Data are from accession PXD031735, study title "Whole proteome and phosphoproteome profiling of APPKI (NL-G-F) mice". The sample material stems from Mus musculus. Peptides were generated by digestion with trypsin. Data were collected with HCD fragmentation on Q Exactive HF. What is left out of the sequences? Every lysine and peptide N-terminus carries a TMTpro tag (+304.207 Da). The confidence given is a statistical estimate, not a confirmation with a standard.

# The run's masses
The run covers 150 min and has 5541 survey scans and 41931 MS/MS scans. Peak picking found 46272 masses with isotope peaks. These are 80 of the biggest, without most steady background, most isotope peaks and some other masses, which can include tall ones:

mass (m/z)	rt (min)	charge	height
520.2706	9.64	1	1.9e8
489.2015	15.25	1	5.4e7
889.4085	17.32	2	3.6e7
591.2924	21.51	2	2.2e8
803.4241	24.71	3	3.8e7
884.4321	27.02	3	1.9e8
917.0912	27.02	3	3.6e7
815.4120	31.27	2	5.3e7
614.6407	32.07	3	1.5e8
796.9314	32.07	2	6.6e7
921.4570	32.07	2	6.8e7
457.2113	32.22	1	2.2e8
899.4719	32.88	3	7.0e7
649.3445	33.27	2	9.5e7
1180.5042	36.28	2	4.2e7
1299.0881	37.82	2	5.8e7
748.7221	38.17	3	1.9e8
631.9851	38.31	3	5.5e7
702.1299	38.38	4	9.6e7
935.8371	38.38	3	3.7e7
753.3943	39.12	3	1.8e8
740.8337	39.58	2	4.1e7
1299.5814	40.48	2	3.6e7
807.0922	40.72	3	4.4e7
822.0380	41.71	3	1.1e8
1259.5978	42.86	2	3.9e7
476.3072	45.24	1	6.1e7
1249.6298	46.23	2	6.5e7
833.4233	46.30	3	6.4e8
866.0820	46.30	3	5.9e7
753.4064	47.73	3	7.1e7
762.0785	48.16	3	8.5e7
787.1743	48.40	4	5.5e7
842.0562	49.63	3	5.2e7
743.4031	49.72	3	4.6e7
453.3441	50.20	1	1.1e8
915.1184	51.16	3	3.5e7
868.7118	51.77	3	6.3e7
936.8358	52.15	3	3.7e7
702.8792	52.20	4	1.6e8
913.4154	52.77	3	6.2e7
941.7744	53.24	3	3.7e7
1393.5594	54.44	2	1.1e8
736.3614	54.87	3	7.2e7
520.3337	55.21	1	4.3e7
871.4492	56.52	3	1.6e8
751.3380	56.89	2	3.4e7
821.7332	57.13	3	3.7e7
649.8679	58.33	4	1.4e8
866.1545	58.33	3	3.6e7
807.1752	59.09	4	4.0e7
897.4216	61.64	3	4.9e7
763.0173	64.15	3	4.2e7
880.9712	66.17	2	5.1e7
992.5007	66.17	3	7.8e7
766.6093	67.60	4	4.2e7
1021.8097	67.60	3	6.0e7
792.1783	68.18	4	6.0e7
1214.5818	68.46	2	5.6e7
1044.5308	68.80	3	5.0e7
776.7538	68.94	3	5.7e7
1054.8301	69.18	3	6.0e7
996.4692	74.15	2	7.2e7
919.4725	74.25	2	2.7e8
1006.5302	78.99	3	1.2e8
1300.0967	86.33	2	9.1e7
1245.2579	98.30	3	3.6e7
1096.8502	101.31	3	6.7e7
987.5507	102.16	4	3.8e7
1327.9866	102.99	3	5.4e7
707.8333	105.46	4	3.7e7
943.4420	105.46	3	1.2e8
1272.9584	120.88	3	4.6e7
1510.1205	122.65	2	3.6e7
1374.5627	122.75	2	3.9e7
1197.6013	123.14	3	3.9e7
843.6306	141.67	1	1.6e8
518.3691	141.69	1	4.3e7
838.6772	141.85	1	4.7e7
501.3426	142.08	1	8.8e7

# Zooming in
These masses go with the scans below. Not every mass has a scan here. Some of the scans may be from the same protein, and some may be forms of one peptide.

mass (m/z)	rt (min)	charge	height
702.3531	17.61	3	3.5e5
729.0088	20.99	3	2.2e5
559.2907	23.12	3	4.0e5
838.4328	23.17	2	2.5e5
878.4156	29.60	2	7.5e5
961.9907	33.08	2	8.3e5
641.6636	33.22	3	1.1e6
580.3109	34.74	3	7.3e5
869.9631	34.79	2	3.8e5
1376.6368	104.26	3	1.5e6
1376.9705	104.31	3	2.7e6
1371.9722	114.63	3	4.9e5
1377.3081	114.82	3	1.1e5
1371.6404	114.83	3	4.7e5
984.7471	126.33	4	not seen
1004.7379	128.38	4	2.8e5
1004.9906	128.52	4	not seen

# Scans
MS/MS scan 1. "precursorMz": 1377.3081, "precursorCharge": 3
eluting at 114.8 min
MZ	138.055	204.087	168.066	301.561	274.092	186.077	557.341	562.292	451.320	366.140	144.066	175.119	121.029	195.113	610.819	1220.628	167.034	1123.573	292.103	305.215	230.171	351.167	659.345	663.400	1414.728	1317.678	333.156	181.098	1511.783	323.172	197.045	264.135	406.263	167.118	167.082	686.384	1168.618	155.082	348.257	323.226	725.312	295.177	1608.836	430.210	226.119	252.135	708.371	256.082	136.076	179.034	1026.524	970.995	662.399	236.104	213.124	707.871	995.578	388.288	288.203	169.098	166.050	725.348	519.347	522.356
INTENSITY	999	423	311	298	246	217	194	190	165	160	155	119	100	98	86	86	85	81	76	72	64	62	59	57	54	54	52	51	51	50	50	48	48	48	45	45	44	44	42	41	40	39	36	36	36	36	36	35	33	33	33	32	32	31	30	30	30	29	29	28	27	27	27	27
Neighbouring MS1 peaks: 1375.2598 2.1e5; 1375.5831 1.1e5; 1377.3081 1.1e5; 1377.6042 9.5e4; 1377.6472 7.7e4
Peak annotations: y1 (175.12), y2 (288.20), y5 (557.34), y6 (686.38), y9 (1026.52), y10 (1123.57), y10++ (562.29), y11 (1220.63), y11++ (610.82), y12 (1317.68), y12++ (659.35), y13 (1414.73), y13++ (707.87), y14 (1511.78), y15 (1608.84), b1 (406.26), b2 (519.35), b4 (663.40), cleaved tag (305.22), y13++ isotope (708.37)
ID: TLGSQS[Phospho]FNTSDSTM[Oxidation]LTPPSS[Phospho]PPPPPPPNEEPATLR with an M+2 precursor, 15%; else TLGSQS[Phospho]FNTSDSTM[Oxidation]LT[Phospho]PPSSPPPPPPPNEEPATLR with an M+2 precursor, 10%; else TLGSQSFNTSDSTM[Oxidation]LT[Phospho]PPSS[Phospho]PPPPPPPNEEPATLR with an M+2 precursor, 5%
The fragments leave the site open.
From: [F-actin]-monooxygenase MICAL3 (Mical3, Q8CJ19), if the peptide is right

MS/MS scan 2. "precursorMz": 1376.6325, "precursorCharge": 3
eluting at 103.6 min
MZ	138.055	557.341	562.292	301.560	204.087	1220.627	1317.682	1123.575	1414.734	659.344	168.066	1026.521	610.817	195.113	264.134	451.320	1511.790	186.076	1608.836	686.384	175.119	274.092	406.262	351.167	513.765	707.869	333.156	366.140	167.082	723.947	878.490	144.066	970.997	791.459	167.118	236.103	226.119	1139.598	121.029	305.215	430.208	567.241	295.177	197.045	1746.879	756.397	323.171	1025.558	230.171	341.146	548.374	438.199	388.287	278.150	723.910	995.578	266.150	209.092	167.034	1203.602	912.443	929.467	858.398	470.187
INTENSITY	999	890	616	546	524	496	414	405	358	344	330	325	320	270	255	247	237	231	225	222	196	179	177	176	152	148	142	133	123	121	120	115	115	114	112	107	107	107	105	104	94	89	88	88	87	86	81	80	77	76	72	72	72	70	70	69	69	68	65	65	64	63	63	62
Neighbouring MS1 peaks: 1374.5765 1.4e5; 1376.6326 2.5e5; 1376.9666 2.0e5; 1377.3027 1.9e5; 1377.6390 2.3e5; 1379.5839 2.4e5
Peak annotations: y1 (175.12), y5 (557.34), y6 (686.38), y8 (929.47), y9 (1026.52), y9++ (513.77), y10 (1123.58), y10++ (562.29), y11 (1220.63), y11++ (610.82), y12 (1317.68), y12++ (659.34), y13 (1414.73), y13++ (707.87), y14 (1511.79), y14++ (756.40), y15 (1608.84), b1 (406.26), b5 (791.46), b6 (878.49), b7 (1025.56), b8 (1139.60), y8-NH3 (912.44), y11-NH3 (1203.60), a3 (548.37), int(PP-CO) (167.12), int(PP) (195.11), int(PNE) (341.15), int(PPNE) (438.20), int(PNEE) (470.19), int(PPNEE) (567.24), cleaved tag (305.22)
ID: TLGSQSFNT[Phospho]SDSTM[Oxidation]LTPPSS[Phospho]PPPPPPPNEEPATLR, 15%; else TLGSQSFNTS[Phospho]DSTM[Oxidation]LTPPSS[Phospho]PPPPPPPNEEPATLR, 10%; else TLGSQSFNTSDSTM[Oxidation]LT[Phospho]PPSS[Phospho]PPPPPPPNEEPATLR, 10%; else TLGSQSFNT[Phospho]SDSTM[Oxidation]LT[Phospho]PPSSPPPPPPPNEEPATLR, 10%
The fragments leave the site open.
From: [F-actin]-monooxygenase MICAL3 (Mical3, Q8CJ19), if the peptide is right

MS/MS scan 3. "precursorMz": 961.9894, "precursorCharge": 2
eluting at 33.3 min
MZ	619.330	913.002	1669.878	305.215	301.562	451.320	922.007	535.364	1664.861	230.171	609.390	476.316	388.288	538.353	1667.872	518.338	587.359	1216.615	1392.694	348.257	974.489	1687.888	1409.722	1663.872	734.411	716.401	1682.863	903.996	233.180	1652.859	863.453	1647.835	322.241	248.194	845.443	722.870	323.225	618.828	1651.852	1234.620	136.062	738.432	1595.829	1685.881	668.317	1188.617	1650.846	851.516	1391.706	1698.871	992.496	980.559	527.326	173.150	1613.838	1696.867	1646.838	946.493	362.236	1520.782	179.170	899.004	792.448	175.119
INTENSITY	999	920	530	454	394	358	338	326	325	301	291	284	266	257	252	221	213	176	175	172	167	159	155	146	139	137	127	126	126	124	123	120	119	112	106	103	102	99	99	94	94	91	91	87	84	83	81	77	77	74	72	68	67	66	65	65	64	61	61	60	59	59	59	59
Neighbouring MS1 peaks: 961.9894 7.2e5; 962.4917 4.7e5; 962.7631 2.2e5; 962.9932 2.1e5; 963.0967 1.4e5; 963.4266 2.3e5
Peak annotations: y1 (451.32), y2 (538.35), y3 (609.39), y4 (738.43), y5 (851.52), y6 (980.56), b1 (362.24), b2 (518.34), b3-H3PO4 (587.36), b4-H3PO4 (716.40), b5-H3PO4 (845.44), b6-H3PO4 (974.49), b8-H3PO4 (1216.62), prec-H3PO4++ (913.00), cleaved tag (305.22)
ID: GRS[Phospho]EEELEASK, 99%
From: [F-actin]-monooxygenase MICAL3 (Mical3, Q8CJ19)

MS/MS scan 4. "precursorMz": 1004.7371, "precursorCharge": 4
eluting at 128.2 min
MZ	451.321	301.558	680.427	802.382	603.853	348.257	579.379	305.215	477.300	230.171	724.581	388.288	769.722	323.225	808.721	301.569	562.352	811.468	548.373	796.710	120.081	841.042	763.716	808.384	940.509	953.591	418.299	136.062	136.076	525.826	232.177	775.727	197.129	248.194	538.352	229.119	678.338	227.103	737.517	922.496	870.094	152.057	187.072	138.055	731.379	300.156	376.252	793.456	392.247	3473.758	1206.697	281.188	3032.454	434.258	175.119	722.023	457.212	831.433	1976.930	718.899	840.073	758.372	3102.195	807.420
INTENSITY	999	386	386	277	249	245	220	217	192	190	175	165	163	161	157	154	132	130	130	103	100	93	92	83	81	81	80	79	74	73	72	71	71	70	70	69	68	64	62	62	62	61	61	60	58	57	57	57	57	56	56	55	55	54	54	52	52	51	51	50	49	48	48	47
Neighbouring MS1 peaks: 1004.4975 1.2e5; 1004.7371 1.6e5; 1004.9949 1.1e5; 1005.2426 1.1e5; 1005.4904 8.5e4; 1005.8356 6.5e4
Peak annotations: y1 (451.32), y2 (579.38), y3 (680.43), y4 (811.47), y5 (940.51), b1 (737.52), b3 (953.59), b3++ (477.30), b4++ (525.83), b17+++ (841.04), y2-NH3 (562.35), y4-H2O (793.46), y5-H2O (922.50), b6-H3PO4 (1206.70), b6-H3PO4++ (603.85), int(DLA) (300.16), cleaved tag (305.22)
ID: KSEPSS[Phospho]PDHGS[Phospho]SAIEQDLAALDAEMTQK with an M+1 precursor, 40%; else KSEPSS[Phospho]PDHGSS[Phospho]AIEQDLAALDAEMTQK with an M+1 precursor, 35%; else KSEPS[Phospho]SPDHGS[Phospho]SAIEQDLAALDAEMTQK with an M+1 precursor, 5%; else KSEPS[Phospho]SPDHGSS[Phospho]AIEQDLAALDAEMTQK with an M+1 precursor, 5%
The fragments leave the site open.
From: 1-phosphatidylinositol 4,5-bisphosphate phosphodiesterase beta-1 (Plcb1, Q9Z1B3)

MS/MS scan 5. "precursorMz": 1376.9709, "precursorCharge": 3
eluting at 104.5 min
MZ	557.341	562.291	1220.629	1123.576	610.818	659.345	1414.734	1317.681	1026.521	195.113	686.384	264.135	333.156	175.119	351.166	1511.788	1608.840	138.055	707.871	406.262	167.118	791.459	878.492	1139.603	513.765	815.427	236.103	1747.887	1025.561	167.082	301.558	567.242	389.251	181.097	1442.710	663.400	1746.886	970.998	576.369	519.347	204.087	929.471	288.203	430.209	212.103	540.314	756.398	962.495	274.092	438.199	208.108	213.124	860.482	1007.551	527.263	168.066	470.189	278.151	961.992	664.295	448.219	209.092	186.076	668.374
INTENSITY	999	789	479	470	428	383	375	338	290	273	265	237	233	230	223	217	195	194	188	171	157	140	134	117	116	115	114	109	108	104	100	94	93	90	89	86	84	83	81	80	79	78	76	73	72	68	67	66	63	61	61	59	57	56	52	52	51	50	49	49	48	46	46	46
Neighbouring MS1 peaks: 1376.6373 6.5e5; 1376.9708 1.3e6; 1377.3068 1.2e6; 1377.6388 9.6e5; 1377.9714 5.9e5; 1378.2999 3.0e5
Peak annotations: y1 (175.12), y2 (288.20), y3 (389.25), y5 (557.34), y6 (686.38), y7 (815.43), y8 (929.47), y9 (1026.52), y9++ (513.77), y10 (1123.58), y10++ (562.29), y11 (1220.63), y11++ (610.82), y12 (1317.68), y12++ (659.35), y13 (1414.73), y13++ (707.87), y14 (1511.79), y14++ (756.40), y15 (1608.84), b1 (406.26), b2 (519.35), b3 (576.37), b4 (663.40), b5 (791.46), b6 (878.49), b7 (1025.56), b8 (1139.60), b11 (1442.71), y5-NH3 (540.31), y6-H2O (668.37), b6-H2O (860.48), b7-H2O (1007.55), int(PP-CO) (167.12), int(PP) (195.11), int(PN) (212.10), int(PPNE) (438.20), int(PNEE) (470.19), int(PPNEE) (567.24), int(PPPNEE) (664.30)
ID: TLGSQSFNTSDSTM[Oxidation]LT[Phospho]PPSS[Phospho]PPPPPPPNEEPATLR with an M+1 precursor, 25%; else TLGSQSFNTSDS[Phospho]TM[Oxidation]LTPPSS[Phospho]PPPPPPPNEEPATLR with an M+1 precursor, 15%; else TLGSQSFNTSDS[Phospho]TM[Oxidation]LT[Phospho]PPSSPPPPPPPNEEPATLR with an M+1 precursor, 10%; else TLGSQSFNTSDSTM[Oxidation]LTPPS[Phospho]S[Phospho]PPPPPPPNEEPATLR with an M+1 precursor, 10%
The fragments leave the site open.
From: [F-actin]-monooxygenase MICAL3 (Mical3, Q8CJ19), if the peptide is right

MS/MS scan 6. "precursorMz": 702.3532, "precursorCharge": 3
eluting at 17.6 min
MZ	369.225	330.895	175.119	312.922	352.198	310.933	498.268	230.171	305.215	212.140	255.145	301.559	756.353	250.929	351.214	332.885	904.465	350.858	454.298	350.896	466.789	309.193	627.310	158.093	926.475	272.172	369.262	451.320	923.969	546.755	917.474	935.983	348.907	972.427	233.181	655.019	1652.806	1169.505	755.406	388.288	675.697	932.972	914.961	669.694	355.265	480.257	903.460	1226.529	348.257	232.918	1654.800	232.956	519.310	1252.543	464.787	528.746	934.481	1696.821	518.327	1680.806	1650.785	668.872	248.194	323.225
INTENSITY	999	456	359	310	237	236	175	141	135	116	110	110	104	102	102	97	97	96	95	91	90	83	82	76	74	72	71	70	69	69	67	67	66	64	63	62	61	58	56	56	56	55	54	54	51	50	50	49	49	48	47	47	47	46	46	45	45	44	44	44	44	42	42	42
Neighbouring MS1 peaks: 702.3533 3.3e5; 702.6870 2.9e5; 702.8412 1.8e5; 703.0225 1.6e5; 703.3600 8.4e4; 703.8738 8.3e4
Peak annotations: y1 (175.12), y2 (272.17), y3 (369.23), y4 (498.27), y5 (627.31), y6 (756.35), y8 (972.43), b1++ (369.26), y1-NH3 (158.09), y2-NH3 (255.15), y3-H2O (351.21), y3-NH3 (352.20), y4-H2O (480.26), y10-H3PO4 (1169.51), b3-H3PO4++ (454.30), b4-H3PO4++ (518.33), b8-H3PO4++ (755.41), prec-H3PO4+++ (669.69), cleaved tag (305.22)
ID: KTS[Phospho]QSEEEEPPR, 90%; else KT[Phospho]SQSEEEEPPR, 10%
The fragments leave the site open.
From: [F-actin]-monooxygenase MICAL3 (Mical3, Q8CJ19)

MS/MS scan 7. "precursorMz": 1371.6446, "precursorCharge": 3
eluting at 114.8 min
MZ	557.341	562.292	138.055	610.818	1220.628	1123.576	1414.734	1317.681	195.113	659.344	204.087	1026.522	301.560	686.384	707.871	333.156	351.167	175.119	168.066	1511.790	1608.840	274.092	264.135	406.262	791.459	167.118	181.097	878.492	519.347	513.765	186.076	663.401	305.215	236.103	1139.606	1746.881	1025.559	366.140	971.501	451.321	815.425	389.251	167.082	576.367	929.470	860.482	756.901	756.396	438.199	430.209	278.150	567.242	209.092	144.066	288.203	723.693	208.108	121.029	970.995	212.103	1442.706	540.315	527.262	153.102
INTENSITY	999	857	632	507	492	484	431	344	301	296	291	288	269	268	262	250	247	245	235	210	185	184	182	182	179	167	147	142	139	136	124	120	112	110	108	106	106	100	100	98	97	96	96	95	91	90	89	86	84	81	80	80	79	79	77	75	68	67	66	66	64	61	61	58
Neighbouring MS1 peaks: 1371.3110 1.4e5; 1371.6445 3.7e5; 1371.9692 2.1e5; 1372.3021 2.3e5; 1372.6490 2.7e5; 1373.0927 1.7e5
Peak annotations: y1 (175.12), y2 (288.20), y3 (389.25), y5 (557.34), y6 (686.38), y7 (815.43), y8 (929.47), y9 (1026.52), y9++ (513.77), y10 (1123.58), y10++ (562.29), y11 (1220.63), y11++ (610.82), y12 (1317.68), y12++ (659.34), y13 (1414.73), y13++ (707.87), y14 (1511.79), y14++ (756.40), y15 (1608.84), b1 (406.26), b2 (519.35), b3 (576.37), b4 (663.40), b5 (791.46), b6 (878.49), b7 (1025.56), b8 (1139.61), b11 (1442.71), y5-NH3 (540.32), b6-H2O (860.48), int(PP-CO) (167.12), int(PP) (195.11), int(PN) (212.10), int(PPNE) (438.20), int(PPNEE) (567.24), cleaved tag (305.22), y14++ isotope (756.90)
ID: TLGSQSFNTSDSTMLT[Phospho]PPSS[Phospho]PPPPPPPNEEPATLR with an M+1 precursor, 25%; else TLGSQSFNTSDS[Phospho]TMLTPPSS[Phospho]PPPPPPPNEEPATLR with an M+1 precursor, 15%; else TLGSQSFNTSDS[Phospho]TMLT[Phospho]PPSSPPPPPPPNEEPATLR with an M+1 precursor, 10%; else TLGSQSFNTSDST[Phospho]MLTPPSS[Phospho]PPPPPPPNEEPATLR with an M+1 precursor, 10%
The fragments leave the site open.
From: [F-actin]-monooxygenase MICAL3 (Mical3, Q8CJ19), if the peptide is right

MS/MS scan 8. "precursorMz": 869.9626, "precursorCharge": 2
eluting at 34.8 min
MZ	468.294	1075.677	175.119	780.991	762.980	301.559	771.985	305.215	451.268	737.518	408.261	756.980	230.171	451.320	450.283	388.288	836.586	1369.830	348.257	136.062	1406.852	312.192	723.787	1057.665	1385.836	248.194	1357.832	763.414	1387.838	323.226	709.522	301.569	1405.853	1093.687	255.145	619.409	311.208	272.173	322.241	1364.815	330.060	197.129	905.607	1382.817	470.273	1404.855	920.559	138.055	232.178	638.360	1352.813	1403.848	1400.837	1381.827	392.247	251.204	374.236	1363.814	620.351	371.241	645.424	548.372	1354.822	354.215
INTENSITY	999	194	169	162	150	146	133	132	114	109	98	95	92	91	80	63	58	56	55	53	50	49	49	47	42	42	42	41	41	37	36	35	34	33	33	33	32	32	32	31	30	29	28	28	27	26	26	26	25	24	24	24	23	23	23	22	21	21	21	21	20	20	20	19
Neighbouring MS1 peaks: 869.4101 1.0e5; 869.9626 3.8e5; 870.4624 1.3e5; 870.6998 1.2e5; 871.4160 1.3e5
Peak annotations: y1 (175.12), y3 (371.24), y4 (468.29), b1 (737.52), b2 (836.59), y3-NH3 (354.22), y4-H2O (450.28), y4-NH3 (451.27), y6-H3PO4 (638.36), b3-H3PO4 (905.61), a1 (709.52), cleaved tag (305.22)
ID: KVS[Phospho]ST[Phospho]PPVR, 80%; else KVS[Phospho]S[Phospho]TPPVR, 15%
The fragments leave the site open.
From: Pecanex-like protein 3 (Pcnx3, Q8VI59)

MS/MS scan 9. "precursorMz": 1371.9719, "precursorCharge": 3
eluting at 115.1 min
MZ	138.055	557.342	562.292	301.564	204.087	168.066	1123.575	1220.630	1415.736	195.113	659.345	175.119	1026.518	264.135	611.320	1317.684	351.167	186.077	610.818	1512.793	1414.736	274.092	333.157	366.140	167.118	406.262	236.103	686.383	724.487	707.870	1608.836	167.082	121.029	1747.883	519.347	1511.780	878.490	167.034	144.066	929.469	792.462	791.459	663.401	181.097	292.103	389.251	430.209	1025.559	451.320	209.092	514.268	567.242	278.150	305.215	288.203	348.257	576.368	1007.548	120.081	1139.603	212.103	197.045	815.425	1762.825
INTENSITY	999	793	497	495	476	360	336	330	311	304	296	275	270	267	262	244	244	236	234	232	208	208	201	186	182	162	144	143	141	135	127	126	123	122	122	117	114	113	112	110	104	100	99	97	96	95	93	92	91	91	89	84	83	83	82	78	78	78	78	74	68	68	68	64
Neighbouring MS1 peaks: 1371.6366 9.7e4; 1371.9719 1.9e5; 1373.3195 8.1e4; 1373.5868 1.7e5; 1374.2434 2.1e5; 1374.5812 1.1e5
Peak annotations: y1 (175.12), y2 (288.20), y3 (389.25), y5 (557.34), y6 (686.38), y7 (815.43), y8 (929.47), y9 (1026.52), y10 (1123.58), y10++ (562.29), y11 (1220.63), y11++ (610.82), y12 (1317.68), y12++ (659.35), y13 (1414.74), y13++ (707.87), y14 (1511.78), y15 (1608.84), b1 (406.26), b2 (519.35), b3 (576.37), b4 (663.40), b5 (791.46), b6 (878.49), b7 (1025.56), b8 (1139.60), b7-H2O (1007.55), int(PP-CO) (167.12), int(PP) (195.11), int(PN) (212.10), int(PPNEE) (567.24), immonium F (120.08), cleaved tag (305.22), y11++ isotope (611.32), b5 isotope (792.46), y13 isotope (1415.74), y14 isotope (1512.79)
ID: TLGSQSFNT[Phospho]SDSTMLTPPSS[Phospho]PPPPPPPNEEPATLR with an M+2 precursor, 15%; else TLGSQSFNTS[Phospho]DSTMLTPPSS[Phospho]PPPPPPPNEEPATLR with an M+2 precursor, 10%; else TLGSQSFNT[Phospho]SDSTMLT[Phospho]PPSSPPPPPPPNEEPATLR with an M+2 precursor, 10%; else TLGSQSFNTS[Phospho]DSTMLT[Phospho]PPSSPPPPPPPNEEPATLR with an M+2 precursor, 10%
The fragments leave the site open.
From: [F-actin]-monooxygenase MICAL3 (Mical3, Q8CJ19), if the peptide is right

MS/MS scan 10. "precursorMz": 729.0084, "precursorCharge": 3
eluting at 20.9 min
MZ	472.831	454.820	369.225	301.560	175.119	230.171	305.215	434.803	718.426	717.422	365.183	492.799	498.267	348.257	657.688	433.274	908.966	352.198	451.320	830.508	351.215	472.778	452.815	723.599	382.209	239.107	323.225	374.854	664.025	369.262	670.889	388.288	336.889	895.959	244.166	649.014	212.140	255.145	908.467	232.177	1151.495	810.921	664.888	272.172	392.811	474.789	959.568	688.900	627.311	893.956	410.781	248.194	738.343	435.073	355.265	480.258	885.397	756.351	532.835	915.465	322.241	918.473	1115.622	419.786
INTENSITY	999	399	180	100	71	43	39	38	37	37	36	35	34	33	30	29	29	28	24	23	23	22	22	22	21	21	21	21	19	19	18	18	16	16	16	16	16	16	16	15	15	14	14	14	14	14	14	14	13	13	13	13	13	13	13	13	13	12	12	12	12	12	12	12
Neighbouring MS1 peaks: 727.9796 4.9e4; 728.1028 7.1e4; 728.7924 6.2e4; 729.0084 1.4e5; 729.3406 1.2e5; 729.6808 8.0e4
Peak annotations: y1 (175.12), y2 (272.17), y3 (369.23), y4 (498.27), y5 (627.31), y6 (756.35), y7 (885.40), b1++ (369.26), y2-NH3 (255.15), y3-H2O (351.22), y3-NH3 (352.20), y4-H2O (480.26), y6-H2O (738.34), b2-H3PO4++ (410.78), b4-H3PO4 (1115.62), cleaved tag (305.22)
ID: KT[Phospho]S[Phospho]QSEEEEPPR, 40%; else KT[Phospho]SQS[Phospho]EEEEPPR, 30%; else KTS[Phospho]QS[Phospho]EEEEPPR, 25%
The fragments leave the site open.
From: [F-actin]-monooxygenase MICAL3 (Mical3, Q8CJ19)

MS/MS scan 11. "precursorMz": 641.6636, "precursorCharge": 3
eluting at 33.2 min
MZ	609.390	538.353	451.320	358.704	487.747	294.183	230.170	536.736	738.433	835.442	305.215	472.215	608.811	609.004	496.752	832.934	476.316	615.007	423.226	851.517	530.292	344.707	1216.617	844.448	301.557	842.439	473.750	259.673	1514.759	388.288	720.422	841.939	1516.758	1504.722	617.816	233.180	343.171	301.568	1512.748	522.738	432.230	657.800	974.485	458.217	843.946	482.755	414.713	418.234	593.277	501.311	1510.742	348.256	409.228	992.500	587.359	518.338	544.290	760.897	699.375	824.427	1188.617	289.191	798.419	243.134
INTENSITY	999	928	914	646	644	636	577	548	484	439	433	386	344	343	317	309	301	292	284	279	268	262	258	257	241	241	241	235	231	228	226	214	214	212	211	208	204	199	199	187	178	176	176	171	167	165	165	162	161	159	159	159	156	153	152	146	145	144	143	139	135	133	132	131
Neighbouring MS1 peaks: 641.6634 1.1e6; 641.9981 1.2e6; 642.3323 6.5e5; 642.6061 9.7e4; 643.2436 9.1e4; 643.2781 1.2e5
Same neutral mass as scan 3, at another charge and at about the same time. The peaks in common include scan 3's b2, y1, y2, y3, y4 and y5.
Peak annotations: y1 (451.32), y2 (538.35), y3 (609.39), y4 (738.43), y5 (851.52), b2 (518.34), b2++ (259.67), b3++ (343.17), b5++ (472.22), b6++ (536.74), b7++ (593.28), b8++ (657.80), y4-H2O (720.42), b2-NH3 (501.31), b3-H3PO4 (587.36), b3-H3PO4++ (294.18), b4-H3PO4++ (358.70), b5-H3PO4++ (423.23), b6-H3PO4 (974.49), b6-H3PO4++ (487.75), b7-H3PO4++ (544.29), b8-H3PO4 (1216.62), b8-H3PO4++ (608.81), prec-H3PO4+++ (609.00), int(EL) (243.13), cleaved tag (305.22)
ID: GRS[Phospho]EEELEASK, 99%
From: [F-actin]-monooxygenase MICAL3 (Mical3, Q8CJ19)

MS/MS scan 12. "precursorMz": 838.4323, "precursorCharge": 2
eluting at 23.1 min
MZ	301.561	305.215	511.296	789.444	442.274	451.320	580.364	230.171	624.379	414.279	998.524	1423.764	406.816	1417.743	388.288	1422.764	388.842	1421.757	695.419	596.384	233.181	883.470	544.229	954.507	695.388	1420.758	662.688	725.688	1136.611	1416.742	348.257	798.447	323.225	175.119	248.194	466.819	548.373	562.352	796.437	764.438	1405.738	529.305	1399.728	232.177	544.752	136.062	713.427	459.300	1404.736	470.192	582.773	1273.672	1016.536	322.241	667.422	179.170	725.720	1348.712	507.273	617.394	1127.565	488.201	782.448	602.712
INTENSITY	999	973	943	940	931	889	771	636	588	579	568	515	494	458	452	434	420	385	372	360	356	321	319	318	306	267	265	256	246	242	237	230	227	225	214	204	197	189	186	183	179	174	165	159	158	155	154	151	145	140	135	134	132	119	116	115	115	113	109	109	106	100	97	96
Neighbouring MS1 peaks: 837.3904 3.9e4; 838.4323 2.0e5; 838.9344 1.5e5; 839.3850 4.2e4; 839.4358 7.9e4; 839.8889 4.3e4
Peak annotations: y1 (451.32), y2 (580.36), y3 (695.39), y4 (796.44), y5 (883.47), y6 (954.51), b1 (442.27), y2-H2O (562.35), y8-H3PO4 (1136.61), b2-H3PO4 (511.30), b3-H3PO4 (624.38), b4-H3PO4 (695.42), b5-H3PO4 (782.45), b7-H3PO4 (998.52), b8-H3PO4 (1127.57), a1 (414.28), prec-H3PO4++ (789.44), cleaved tag (305.22)
ID: HS[Phospho]LASTDEK, 85%; else HSLAS[Phospho]TDEK, 15%
The fragments leave the site open.
From: Prolow-density lipoprotein receptor-related protein 1 (Lrp1, Q91ZX7)

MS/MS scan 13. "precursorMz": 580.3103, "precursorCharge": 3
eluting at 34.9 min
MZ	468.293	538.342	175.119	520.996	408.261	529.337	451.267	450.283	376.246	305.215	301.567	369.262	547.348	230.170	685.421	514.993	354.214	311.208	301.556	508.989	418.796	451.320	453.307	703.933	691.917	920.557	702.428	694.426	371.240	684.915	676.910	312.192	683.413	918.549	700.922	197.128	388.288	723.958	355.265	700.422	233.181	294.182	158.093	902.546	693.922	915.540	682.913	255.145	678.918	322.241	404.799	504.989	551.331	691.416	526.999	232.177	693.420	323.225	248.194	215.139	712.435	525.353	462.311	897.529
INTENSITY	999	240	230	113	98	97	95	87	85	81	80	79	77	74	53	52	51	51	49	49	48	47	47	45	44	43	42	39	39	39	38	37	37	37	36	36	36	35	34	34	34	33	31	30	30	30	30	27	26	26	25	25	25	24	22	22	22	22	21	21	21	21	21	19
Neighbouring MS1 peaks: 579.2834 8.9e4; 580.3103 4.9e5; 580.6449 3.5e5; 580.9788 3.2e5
Peak annotations: y1 (175.12), y3 (371.24), y4 (468.29), b1++ (369.26), b2++ (418.80), y1-NH3 (158.09), y3-NH3 (354.21), y4-H2O (450.28), y4-NH3 (451.27), y5-H3PO4 (551.33), b3-H3PO4++ (453.31), int(PPV) (294.18), cleaved tag (305.22)
ID: KVS[Phospho]ST[Phospho]PPVR, 55%; else KVSS[Phospho]T[Phospho]PPVR, 35%; else KVS[Phospho]S[Phospho]TPPVR, 10%
The fragments leave the site open.
From: Pecanex-like protein 3 (Pcnx3, Q8VI59)

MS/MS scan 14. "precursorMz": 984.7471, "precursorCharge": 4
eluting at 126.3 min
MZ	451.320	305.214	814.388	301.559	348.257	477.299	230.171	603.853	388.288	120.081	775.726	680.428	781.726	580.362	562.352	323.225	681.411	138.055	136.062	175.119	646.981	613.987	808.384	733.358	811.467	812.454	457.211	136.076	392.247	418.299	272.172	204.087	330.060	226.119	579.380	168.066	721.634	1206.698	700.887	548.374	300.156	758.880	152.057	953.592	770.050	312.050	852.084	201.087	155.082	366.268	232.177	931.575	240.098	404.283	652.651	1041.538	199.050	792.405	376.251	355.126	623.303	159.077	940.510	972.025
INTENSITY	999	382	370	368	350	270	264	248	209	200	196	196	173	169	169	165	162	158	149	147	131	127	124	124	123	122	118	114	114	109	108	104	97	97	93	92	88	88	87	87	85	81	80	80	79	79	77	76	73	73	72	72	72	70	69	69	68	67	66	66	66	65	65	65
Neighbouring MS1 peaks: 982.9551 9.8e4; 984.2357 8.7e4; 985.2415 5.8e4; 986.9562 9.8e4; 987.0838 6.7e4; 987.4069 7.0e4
Peak annotations: y1 (451.32), y2 (579.38), y3 (680.43), y4 (811.47), y5 (940.51), b3 (953.59), b3++ (477.30), b8++ (758.88), b13+++ (652.65), b15+++ (733.36), b17+++ (814.39), b18+++ (852.08), y2-NH3 (562.35), b6-H3PO4 (1206.70), b6-H3PO4++ (603.85), int(DLA) (300.16), cleaved tag (305.21)
ID: KSEPSS[Phospho]PDHGSSAIEQDLAALDAEMTQK with an M+1 precursor, 70%; else KSEPS[Phospho]SPDHGSSAIEQDLAALDAEMTQK with an M+1 precursor, 15%
The fragments leave the site open.
From: 1-phosphatidylinositol 4,5-bisphosphate phosphodiesterase beta-1 (Plcb1, Q9Z1B3)

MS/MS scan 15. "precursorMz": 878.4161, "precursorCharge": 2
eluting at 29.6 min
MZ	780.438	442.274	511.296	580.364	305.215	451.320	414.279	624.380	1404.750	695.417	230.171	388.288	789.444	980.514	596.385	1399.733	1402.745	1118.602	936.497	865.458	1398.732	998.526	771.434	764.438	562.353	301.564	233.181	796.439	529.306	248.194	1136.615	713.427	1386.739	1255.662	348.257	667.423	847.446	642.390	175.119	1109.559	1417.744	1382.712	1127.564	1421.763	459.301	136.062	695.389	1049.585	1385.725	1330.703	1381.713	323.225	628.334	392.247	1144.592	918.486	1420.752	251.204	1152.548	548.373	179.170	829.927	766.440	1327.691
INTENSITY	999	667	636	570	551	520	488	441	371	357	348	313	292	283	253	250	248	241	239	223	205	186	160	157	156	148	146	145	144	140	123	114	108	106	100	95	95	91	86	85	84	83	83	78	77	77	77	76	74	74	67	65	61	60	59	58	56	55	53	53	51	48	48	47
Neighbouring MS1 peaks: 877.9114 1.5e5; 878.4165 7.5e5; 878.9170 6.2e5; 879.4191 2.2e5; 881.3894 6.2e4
Against scan 12, the neutral mass is about 79.97 Da heavier. Shared peaks include that scan's b1, y1, y2, y3 and y4.
Peak annotations: y1 (451.32), y2 (580.36), y3 (695.39), y4 (796.44), b1 (442.27), y2-H2O (562.35), y5-H3PO4 (865.46), y6-H3PO4 (936.50), y7-H3PO4 (1049.59), b2-H3PO4 (511.30), b3-H3PO4 (624.38), b4-H3PO4 (695.42), a1 (414.28), cleaved tag (305.22)
ID: HS[Phospho]LAS[Phospho]TDEK, 95%
From: Prolow-density lipoprotein receptor-related protein 1 (Lrp1, Q91ZX7)

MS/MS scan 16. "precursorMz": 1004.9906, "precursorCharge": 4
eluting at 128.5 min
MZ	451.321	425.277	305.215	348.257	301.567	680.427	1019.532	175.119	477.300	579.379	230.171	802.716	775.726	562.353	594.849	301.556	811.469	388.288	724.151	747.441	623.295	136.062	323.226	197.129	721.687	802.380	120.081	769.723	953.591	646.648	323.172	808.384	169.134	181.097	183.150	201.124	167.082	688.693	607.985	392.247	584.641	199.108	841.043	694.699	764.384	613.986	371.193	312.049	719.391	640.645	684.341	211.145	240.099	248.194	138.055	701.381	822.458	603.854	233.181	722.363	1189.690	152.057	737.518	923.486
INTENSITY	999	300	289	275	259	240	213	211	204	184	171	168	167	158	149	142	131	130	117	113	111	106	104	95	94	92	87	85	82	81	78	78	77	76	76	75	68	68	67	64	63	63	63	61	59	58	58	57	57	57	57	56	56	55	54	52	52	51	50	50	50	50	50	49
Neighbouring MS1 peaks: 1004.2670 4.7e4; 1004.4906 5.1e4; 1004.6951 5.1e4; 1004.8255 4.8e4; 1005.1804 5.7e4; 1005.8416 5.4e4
Peak annotations: y1 (451.32), y2 (579.38), y3 (680.43), y4 (811.47), b1 (737.52), b3 (953.59), b3++ (477.30), b17+++ (841.04), y2-NH3 (562.35), y5-NH3 (923.49), b6-H3PO4++ (603.85), int(IEQ) (371.19), cleaved tag (305.22)
ID: KSEPSS[Phospho]PDHGS[Phospho]SAIEQDLAALDAEMTQK with an M+2 precursor, 30%; else KSEPSS[Phospho]PDHGSS[Phospho]AIEQDLAALDAEMTQK with an M+2 precursor, 30%; else KSEPS[Phospho]SPDHGS[Phospho]SAIEQDLAALDAEMTQK with an M+2 precursor, 10%; else KSEPS[Phospho]SPDHGSS[Phospho]AIEQDLAALDAEMTQK with an M+2 precursor, 10%
The fragments leave the site open.
From: 1-phosphatidylinositol 4,5-bisphosphate phosphodiesterase beta-1 (Plcb1, Q9Z1B3), if the peptide is right

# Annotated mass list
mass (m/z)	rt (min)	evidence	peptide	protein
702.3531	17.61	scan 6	KTS[Phospho]QSEEEEPPR (site uncertain)	Mical3
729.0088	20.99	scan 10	KT[Phospho]S[Phospho]QSEEEEPPR (site uncertain)	Mical3
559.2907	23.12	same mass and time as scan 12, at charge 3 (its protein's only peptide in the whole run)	HS[Phospho]LASTDEK (site uncertain)	Lrp1 (rests on one peptide)
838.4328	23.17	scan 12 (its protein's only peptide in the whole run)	HS[Phospho]LASTDEK (site uncertain)	Lrp1 (rests on one peptide)
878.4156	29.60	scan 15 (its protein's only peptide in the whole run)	HS[Phospho]LAS[Phospho]TDEK	Lrp1 (rests on one peptide)
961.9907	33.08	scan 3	GRS[Phospho]EEELEASK	Mical3
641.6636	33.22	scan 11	GRS[Phospho]EEELEASK	Mical3
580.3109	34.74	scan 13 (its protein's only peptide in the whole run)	KVS[Phospho]ST[Phospho]PPVR (site uncertain)	Pcnx3 (rests on one peptide)
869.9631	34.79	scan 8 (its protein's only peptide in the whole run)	KVS[Phospho]ST[Phospho]PPVR (site uncertain)	Pcnx3 (rests on one peptide)
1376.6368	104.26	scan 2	TLGSQSFNT[Phospho]SDSTM[Oxidation]LTPPSS[Phospho]PPPPPPPNEEPATLR (only a guess)	Mical3, if the peptide is right
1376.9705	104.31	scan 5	TLGSQSFNTSDSTM[Oxidation]LT[Phospho]PPSS[Phospho]PPPPPPPNEEPATLR with an M+1 precursor (only a guess)	Mical3, if the peptide is right
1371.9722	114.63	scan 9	TLGSQSFNT[Phospho]SDSTMLTPPSS[Phospho]PPPPPPPNEEPATLR with an M+2 precursor (only a guess)	Mical3, if the peptide is right
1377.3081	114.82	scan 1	TLGSQS[Phospho]FNTSDSTM[Oxidation]LTPPSS[Phospho]PPPPPPPNEEPATLR with an M+2 precursor (only a guess)	Mical3, if the peptide is right
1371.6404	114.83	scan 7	TLGSQSFNTSDSTMLT[Phospho]PPSS[Phospho]PPPPPPPNEEPATLR with an M+1 precursor (only a guess)	Mical3, if the peptide is right
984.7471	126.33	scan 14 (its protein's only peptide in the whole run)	KSEPSS[Phospho]PDHGSSAIEQDLAALDAEMTQK with an M+1 precursor (site uncertain)	Plcb1 (rests on one peptide)
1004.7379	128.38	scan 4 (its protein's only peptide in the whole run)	KSEPSS[Phospho]PDHGS[Phospho]SAIEQDLAALDAEMTQK with an M+1 precursor (site uncertain)	Plcb1 (rests on one peptide)
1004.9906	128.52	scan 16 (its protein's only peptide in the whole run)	KSEPSS[Phospho]PDHGS[Phospho]SAIEQDLAALDAEMTQK with an M+2 precursor (only a guess)	Plcb1, if the peptide is right (rests on one peptide)

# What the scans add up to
- Scans 3, 6, 10 and 11: 2 peptides of [F-actin]-monooxygenase MICAL3 (Mical3, Q8CJ19). These scans cover residues 683-694 and 975-985 of its 1993 residues. Scans 1, 2, 5, 7 and 9 may belong here too.